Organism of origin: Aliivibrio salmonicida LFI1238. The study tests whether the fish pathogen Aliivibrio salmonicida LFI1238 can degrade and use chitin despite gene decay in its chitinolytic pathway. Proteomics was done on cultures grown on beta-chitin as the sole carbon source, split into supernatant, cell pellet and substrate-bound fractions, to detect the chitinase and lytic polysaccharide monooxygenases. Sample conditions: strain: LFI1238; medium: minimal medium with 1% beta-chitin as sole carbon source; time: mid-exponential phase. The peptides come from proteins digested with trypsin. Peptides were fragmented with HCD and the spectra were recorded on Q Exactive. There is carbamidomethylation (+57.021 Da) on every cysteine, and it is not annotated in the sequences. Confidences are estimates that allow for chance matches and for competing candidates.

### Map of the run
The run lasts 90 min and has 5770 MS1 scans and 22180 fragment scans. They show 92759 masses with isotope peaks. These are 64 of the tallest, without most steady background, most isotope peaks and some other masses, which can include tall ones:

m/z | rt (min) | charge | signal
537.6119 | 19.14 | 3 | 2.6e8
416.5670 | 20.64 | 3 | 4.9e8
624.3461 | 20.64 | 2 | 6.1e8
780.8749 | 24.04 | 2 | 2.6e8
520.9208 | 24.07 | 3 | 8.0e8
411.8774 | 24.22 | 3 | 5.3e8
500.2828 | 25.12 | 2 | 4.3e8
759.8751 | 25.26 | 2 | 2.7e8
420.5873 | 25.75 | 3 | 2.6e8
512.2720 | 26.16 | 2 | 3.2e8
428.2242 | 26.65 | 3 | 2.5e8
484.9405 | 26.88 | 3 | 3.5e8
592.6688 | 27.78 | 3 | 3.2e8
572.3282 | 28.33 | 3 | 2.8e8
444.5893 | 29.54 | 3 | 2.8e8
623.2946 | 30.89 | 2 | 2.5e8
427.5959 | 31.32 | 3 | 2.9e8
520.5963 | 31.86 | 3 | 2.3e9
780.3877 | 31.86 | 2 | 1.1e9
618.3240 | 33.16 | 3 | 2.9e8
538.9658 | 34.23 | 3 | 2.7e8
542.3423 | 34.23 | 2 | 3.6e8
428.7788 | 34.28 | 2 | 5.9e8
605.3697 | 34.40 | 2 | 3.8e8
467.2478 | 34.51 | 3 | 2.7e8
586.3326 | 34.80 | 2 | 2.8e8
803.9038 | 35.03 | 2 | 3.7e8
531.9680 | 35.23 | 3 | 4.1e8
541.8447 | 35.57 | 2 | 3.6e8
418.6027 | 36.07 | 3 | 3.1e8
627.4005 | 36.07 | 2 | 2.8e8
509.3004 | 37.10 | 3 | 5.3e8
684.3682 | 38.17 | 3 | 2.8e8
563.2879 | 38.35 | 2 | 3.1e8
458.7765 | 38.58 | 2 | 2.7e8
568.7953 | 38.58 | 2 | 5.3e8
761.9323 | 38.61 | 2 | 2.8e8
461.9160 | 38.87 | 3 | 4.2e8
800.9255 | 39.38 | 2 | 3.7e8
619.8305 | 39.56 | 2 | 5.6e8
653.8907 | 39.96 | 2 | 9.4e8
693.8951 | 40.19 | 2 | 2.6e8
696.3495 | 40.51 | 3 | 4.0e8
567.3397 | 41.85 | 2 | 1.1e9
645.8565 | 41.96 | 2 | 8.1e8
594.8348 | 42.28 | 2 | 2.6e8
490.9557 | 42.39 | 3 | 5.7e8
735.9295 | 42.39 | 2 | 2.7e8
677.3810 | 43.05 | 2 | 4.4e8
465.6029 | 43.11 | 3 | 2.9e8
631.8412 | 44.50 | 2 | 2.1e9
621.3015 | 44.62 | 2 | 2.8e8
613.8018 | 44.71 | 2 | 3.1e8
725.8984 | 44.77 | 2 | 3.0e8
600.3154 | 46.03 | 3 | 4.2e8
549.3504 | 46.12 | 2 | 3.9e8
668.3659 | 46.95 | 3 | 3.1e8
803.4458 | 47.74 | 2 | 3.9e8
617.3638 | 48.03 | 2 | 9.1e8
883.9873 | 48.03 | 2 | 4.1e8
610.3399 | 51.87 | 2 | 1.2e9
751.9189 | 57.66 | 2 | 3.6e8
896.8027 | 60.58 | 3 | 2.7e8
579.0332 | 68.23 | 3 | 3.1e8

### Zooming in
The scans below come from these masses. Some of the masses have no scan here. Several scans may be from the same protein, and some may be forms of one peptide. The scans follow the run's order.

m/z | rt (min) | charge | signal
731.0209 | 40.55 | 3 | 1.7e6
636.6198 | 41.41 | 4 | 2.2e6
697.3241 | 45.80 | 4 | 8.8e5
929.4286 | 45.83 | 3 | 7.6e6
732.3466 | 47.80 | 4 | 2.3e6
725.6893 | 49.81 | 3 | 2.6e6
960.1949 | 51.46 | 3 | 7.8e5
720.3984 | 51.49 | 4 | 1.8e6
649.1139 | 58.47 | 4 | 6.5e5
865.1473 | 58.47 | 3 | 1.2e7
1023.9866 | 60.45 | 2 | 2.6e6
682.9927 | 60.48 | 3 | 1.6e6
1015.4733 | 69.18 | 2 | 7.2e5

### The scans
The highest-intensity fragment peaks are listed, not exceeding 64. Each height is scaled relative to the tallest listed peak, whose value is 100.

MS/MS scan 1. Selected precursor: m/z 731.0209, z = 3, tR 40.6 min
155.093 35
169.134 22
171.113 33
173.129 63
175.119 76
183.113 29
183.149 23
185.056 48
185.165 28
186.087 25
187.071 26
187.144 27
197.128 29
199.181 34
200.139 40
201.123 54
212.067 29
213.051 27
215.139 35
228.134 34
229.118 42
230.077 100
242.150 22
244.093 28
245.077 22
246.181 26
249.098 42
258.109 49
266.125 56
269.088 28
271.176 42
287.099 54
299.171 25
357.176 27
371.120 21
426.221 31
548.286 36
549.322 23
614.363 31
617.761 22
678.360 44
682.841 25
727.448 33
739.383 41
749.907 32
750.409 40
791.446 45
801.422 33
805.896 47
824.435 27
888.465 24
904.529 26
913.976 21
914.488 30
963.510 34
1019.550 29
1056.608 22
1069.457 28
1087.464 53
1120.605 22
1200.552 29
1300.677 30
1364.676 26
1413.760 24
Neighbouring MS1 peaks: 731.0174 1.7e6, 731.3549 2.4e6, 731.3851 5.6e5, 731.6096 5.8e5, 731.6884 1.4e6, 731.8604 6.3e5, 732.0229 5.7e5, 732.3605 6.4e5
Best match: DNGEGAGILDETDIIEVM[Oxidation]RK
Estimated probability: 0.99
Peaks accounted for: int GAG 186.087, b2-H2O 212.067, b2-NH3 213.051, b2 230.077, int AGI 242.150, int GEG 244.093, int EGA 258.109, b3-H2O 269.088, b3 287.099, int GAGI 299.171, y4 549.322, y5-CH4SO 614.363, y5 678.360, y11^2 682.841, y6-CH4SO 727.448, y12^2 739.383, y6 791.446, y14^2 824.435, y16^2 888.465, y7 904.529, y8 1019.550, y9-CH4SO 1056.608, y9 1120.605, y11-CH4SO 1300.677, y11 1364.676, y12-CH4SO 1413.760

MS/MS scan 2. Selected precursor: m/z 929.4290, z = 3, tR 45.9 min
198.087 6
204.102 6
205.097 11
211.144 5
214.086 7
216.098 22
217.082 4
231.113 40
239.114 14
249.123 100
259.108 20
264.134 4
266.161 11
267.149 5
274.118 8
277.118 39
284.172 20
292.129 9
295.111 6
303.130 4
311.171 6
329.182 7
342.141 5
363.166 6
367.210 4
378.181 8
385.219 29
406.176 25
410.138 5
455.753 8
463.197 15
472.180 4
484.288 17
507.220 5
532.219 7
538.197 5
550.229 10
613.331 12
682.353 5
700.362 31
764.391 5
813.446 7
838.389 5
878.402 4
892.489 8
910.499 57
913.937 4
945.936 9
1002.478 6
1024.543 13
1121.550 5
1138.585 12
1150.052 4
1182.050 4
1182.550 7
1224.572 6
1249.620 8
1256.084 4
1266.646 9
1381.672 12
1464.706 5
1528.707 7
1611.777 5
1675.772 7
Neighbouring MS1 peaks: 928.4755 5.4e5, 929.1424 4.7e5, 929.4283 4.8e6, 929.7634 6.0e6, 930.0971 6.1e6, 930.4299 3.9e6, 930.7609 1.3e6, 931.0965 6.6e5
Best match: EFFGSSQLSQFM[Oxidation]DQNNPLSEVTHK
Estimated probability: 0.99
Peaks accounted for: int SQ-H2O 198.087, int FG 205.097, int PL 211.144, int SQ 216.098, int SE 217.082, int TH 239.114, a2 249.123, b2-H2O 259.108, y2-H2O 266.161, int FGS-H2O 274.118, b2 277.118, y2 284.172, int FGS 292.129, int FM[Oxidation] 295.111, int SSQ 303.130, int SQL-H2O 311.171, int SQL 329.182, int SQF 363.166, y3-H2O 367.210, y3 385.219, b3-H2O 406.176, int FM[Oxidation]D 410.138, y8^2 455.753, b4-H2O 463.197, int DQNN 472.180, y4 484.288, int QFM[Oxidation]D 538.197, b5-H2O 550.229, y5 613.331, y6-H2O 682.353, y6 700.362, y7 813.446, y14^2 838.389, b8-H2O 878.402, y8-H2O 892.489, y8 910.499, y16-CH4SO^2 913.937, y16^2 945.936, y17^2 1002.478, y9 1024.543, y10-NH3 1121.550, y10 1138.585, y21-CH4SO^2 1150.052, y21^2 1182.050, y21^2+i 1182.550, y11-NH3 1249.620, y11 1266.646, y12 1381.672, y13-CH4SO 1464.706, y13 1528.707, y14-CH4SO 1611.777, y14 1675.772

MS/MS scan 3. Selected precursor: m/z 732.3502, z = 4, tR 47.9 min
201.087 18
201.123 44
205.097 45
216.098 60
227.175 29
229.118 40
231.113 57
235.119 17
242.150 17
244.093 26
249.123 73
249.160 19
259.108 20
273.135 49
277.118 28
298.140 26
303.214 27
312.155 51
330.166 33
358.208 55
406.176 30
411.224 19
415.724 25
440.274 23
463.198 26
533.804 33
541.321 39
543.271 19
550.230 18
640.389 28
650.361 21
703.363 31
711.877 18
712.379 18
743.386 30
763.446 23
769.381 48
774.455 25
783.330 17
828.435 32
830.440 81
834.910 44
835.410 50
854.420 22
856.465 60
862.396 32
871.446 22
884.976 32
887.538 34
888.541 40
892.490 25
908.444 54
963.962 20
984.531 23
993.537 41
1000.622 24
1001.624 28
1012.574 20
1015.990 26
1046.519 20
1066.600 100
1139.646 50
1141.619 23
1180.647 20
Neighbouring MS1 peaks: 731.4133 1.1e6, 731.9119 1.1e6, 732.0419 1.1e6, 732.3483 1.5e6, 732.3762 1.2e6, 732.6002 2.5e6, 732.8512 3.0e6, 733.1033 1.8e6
Against scan 2, this peptide measures about 140.11 Da heavier. Recurring here: that scan's b2. Moved by the same mass, divided by the ion's charge: that scan's y14^2 to 908.444 (y15^2 here), y16^2 to 1015.990 (y17^2 here).
Best match: EFFGSSQLSQFMDQNNPLSEVTHKR
Estimated probability: 0.99
Peaks accounted for: a2 249.123, b2-H2O 259.108, b2 277.118, y2 303.214, b3-H2O 406.176, y3 440.274, b4-H2O 463.198, y9^2 533.804, y4 541.321, b5-H2O 550.230, y5 640.389, y12-NH3^2 703.363, y12^2 711.877, y12^2+i 712.379, b7 783.330, y14^2 834.910, y14^2+i 835.410, y7 856.465, y15^2 908.444, y16-NH3^2 963.962, y17^2 1015.990, y9 1066.600, y10 1180.647
Likely also present: IDTVLGDASALEEGLLNKPGGK [z=3] - b2 229.118, b3 330.166, y4 358.208, y10 1012.574, y11 1141.619

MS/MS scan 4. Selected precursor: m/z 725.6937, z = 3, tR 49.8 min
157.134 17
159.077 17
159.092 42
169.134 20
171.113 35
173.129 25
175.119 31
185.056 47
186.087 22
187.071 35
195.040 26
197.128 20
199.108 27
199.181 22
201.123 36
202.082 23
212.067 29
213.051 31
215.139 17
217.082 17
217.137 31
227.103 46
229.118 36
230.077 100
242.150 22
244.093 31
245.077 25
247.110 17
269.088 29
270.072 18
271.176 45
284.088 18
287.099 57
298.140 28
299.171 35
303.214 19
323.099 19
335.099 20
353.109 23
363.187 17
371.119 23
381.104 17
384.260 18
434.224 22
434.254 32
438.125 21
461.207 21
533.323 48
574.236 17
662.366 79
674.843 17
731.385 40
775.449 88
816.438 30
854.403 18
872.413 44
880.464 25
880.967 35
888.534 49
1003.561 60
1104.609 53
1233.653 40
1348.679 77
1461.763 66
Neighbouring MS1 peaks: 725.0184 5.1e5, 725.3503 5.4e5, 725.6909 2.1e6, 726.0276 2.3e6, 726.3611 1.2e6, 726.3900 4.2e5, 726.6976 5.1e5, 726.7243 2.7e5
Compared with scan 1, this peptide measures about 15.98 Da lighter. Recurring here: scan 1's b2 and b3. Shifted by that mass: scan 1's y5 to 662.366, y6 to 775.449, y7 to 888.534, y8 to 1003.561, y9 to 1104.609.
Best match: DNGEGAGILDETDIIEVMRK
Estimated probability: 0.99
Peaks accounted for: int GE-CO 159.077, int GI 171.113, int GAG 186.087, int GE 187.071, int LD-CO 201.123, a2 202.082, b2-H2O 212.067, b2-NH3 213.051, int TD 217.082, int LD 229.118, b2 230.077, int AGI 242.150, int GEG 244.093, int DE 245.077, b3-H2O 269.088, b3-NH3 270.072, b3 287.099, int GAGI 299.171, y2 303.214, y3 434.254, y4 533.323, y5 662.366, y11^2 674.843, y12^2 731.385, y6 775.449, y14^2 816.438, y16^2 880.464, y16^2+i 880.967, y7 888.534, y8 1003.561, y9 1104.609, y10 1233.653, y11 1348.679, y12 1461.763

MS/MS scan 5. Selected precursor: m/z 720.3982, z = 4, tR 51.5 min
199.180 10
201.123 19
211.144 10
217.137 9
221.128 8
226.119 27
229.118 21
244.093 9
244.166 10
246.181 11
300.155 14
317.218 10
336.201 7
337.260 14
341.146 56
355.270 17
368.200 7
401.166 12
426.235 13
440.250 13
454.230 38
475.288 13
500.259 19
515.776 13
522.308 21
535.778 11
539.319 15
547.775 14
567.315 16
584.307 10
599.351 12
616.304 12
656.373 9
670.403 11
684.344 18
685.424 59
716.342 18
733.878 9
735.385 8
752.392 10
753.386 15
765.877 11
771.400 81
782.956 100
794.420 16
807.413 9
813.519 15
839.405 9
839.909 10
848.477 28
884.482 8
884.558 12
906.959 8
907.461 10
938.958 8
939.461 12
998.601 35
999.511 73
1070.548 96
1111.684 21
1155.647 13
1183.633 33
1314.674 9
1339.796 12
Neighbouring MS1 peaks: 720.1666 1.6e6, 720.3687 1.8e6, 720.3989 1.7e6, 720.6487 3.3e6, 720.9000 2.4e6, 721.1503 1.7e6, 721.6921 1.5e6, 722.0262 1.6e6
Best match: ERLSLGDLDAIMPQDLINAKPISAAVK
Estimated probability: 0.99
Peaks accounted for: int LS 201.123, int PI 211.144, int PQ 226.119, int DL 229.118, int QD 244.093, y2 246.181, int LDA 300.155, y3 317.218, int PQD 341.146, int GDLD 401.166, int PISAA 440.250, int PQDL 454.230, y5 475.288, b9^2 500.259, y15^3 522.308, b10^2 535.778, int PISAAV 539.319, int PQDLI 567.315, b5 599.351, b6 656.373, y13^2 670.403, y7 685.424, b7-H2O 753.386, b7 771.400, y15^2 782.956, y8 813.519, y16^2 848.477, b8 884.482, y9 884.558, y10 998.601, b9 999.511, b10 1070.548, y11 1111.684, b11 1183.633, b12 1314.674, y13 1339.796

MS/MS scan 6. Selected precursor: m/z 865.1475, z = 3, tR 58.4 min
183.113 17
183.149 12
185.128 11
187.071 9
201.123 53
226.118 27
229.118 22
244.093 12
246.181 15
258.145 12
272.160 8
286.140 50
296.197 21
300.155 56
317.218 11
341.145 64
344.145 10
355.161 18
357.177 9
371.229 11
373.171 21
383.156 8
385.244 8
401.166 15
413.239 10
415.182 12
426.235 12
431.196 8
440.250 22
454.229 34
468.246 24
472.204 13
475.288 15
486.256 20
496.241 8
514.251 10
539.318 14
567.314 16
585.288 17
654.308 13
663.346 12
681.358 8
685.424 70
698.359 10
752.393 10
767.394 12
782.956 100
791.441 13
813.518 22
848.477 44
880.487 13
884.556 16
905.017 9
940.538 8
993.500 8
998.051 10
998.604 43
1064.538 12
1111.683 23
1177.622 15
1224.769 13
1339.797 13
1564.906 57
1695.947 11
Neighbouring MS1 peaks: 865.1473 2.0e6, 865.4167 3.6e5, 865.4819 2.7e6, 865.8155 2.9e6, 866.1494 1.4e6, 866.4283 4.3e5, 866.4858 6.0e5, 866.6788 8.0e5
Relative to scan 5, this peptide measures about 285.14 Da lighter. Recurring here: scan 5's y7, y8, y9, y10, y11, y13, y15^2 and y16^2. Shifted by that mass: scan 5's b6 to 371.229 (b4 here), b7 to 486.256 (b5 here).
Best match: LSLGDLDAIMPQDLINAKPISAAVK
Estimated probability: 0.99
Peaks accounted for: b2-H2O 183.113, int AI 185.128, int DA 187.071, b2 201.123, int PQ 226.118, int DL 229.118, int QD 244.093, y2 246.181, int SLG 258.145, int ISA 272.160, int LGD 286.140, b3-H2O 296.197, int LDA 300.155, y3 317.218, int PQD 341.145, int DLD 344.145, int QDL 357.177, b4 371.229, int SLGD 373.171, int GDLD 401.166, int LDAI 413.239, int DLDA 415.182, int DAIM 431.196, int PISAA 440.250, int PQDL 454.229, b5-H2O 468.246, y5 475.288, b5 486.256, int PISAAV 539.318, int PQDLI 567.314, int PQDLIN 681.358, y7 685.424, b8-H2O 767.394, y15^2 782.956, y8 813.518, y16^2 848.477, y9 884.556, y17^2 905.017, y18^2 940.538, y19^2 998.051, y10 998.604, y11 1111.683, y12 1224.769, y13 1339.797, y15 1564.906, y16 1695.947

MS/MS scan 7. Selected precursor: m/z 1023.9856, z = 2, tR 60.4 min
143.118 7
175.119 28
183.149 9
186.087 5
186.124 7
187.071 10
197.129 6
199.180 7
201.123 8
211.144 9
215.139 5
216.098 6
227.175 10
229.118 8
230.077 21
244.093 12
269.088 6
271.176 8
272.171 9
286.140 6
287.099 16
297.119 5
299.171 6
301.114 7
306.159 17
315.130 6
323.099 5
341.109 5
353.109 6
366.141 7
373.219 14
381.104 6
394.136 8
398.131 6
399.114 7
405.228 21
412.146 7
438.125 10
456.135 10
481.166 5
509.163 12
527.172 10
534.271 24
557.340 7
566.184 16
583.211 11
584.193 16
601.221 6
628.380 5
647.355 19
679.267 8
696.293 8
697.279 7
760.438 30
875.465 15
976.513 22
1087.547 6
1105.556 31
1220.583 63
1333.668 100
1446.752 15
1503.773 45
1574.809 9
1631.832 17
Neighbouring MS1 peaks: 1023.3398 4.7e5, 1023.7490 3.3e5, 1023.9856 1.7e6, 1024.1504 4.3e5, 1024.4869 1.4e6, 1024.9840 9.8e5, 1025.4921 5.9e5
Relative to scan 4, this peptide measures about 128.10 Da lighter. The peaks in common include that scan's b2 and b3. Moved by the same mass: scan 4's y3 to 306.159 (y2 here), y4 to 405.228 (y3 here), y5 to 534.271 (y4 here), y6 to 647.355 (y5 here), y7 to 760.438 (y6 here).
Best match: DNGEGAGILDETDIIEVMR
Estimated probability: 0.98
Peaks accounted for: y1 175.119, int GAG 186.087, int GE 187.071, int IL-CO 199.180, int LD-CO 201.123, int IL 227.175, int LD 229.118, b2 230.077, int GEG 244.093, b3-H2O 269.088, b3 287.099, int GAGI 299.171, int NGE 301.114, y2 306.159, int GEGA 315.130, b4-H2O 398.131, b4-NH3 399.114, y3 405.228, b5-NH3 456.135, b6-NH3 527.172, y4 534.271, b7-H2O 583.211, b7-NH3 584.193, b7 601.221, y5 647.355, b8-H2O 696.293, b8-NH3 697.279, y6 760.438, y7 875.465, y8 976.513, y9-H2O 1087.547, y9 1105.556, y10 1220.583, y11 1333.668, y12 1446.752, y13 1503.773, y14 1574.809, y15 1631.832

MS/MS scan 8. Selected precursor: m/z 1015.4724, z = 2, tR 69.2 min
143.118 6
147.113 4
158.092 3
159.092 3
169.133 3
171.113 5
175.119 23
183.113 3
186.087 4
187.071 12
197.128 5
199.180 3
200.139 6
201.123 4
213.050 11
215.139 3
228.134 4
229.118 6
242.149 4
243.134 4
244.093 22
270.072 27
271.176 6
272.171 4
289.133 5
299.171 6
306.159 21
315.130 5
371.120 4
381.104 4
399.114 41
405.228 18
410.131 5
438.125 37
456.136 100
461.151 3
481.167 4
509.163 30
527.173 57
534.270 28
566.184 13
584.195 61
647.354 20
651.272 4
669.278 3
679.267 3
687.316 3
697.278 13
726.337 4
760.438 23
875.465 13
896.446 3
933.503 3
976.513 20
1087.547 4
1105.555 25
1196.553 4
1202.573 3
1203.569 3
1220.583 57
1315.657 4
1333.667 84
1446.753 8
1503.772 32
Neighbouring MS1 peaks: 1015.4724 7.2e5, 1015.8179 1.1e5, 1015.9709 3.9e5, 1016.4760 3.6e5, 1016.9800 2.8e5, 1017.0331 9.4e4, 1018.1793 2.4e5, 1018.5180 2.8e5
Relative to scan 7, this peptide measures about 17.03 Da lighter. Shared peaks include scan 7's y6, y7, y8, y9, y10, y11, y12 and y13. Shifted by that mass: that scan's b2 to 213.050, b3 to 270.072, b7 to 584.195.
Best match: DN[Ammonia-loss]GEGAGILDETDIIEVMR
Estimated probability: 0.75
Peaks accounted for: int GI-CO 143.118, y1-NH3 158.092, int GI 171.113, y1 175.119, int GAG 186.087, int GE 187.071, int LD-CO 201.123, b2 213.050, int IE-CO 215.139, int LD 229.118, int AGI 242.149, int IE 243.134, int GEG 244.093, b3 270.072, y2-NH3 289.133, int GAGI 299.171, y2 306.159, int GEGA 315.130, a4 371.120, b4-H2O 381.104, b4 399.114, y3 405.228, b5-H2O 438.125, b5 456.136, int DETD 461.151, b6-H2O 509.163, b6 527.173, y4 534.270, b7-H2O 566.184, b7 584.195, y5 647.354, b8-H2O 679.267, b8 697.278, y6 760.438, y7 875.465, y8 976.513, y9-H2O 1087.547, y9 1105.555, y10-H2O 1202.573, y10-H2O+i 1203.569, y10 1220.583, y11-H2O 1315.657, y11 1333.667, y12 1446.753, y13 1503.772

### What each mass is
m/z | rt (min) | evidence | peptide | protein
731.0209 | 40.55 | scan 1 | DNGEGAGILDETDIIEVM[Oxidation]RK | rpoB
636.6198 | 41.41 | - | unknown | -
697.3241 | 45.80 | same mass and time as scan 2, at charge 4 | EFFGSSQLSQFM[Oxidation]DQNNPLSEVTHK | rpoB
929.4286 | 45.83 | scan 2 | EFFGSSQLSQFM[Oxidation]DQNNPLSEVTHK | rpoB
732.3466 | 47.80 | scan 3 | EFFGSSQLSQFMDQNNPLSEVTHKR | rpoB
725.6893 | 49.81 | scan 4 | DNGEGAGILDETDIIEVMRK | rpoB
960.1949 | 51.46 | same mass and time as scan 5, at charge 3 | ERLSLGDLDAIMPQDLINAKPISAAVK | rpoB
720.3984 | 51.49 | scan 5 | ERLSLGDLDAIMPQDLINAKPISAAVK | rpoB
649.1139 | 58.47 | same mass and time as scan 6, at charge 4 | LSLGDLDAIMPQDLINAKPISAAVK | rpoB
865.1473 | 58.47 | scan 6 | LSLGDLDAIMPQDLINAKPISAAVK | rpoB
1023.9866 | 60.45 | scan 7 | DNGEGAGILDETDIIEVMR | rpoB
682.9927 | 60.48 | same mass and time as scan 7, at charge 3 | DNGEGAGILDETDIIEVMR | rpoB
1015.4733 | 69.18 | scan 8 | DN[Ammonia-loss]GEGAGILDETDIIEVMR (uncertain) | rpoB, if the peptide is right

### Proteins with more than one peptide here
- Scans 1, 2, 3, 4, 5, 6 and 7: 6 peptides of DNA-directed RNA polymerase subunit beta (rpoB, B6ENR3). These scans cover residues 412-431 and 477-528 of its 1342 residues. Scan 8 may belong here too.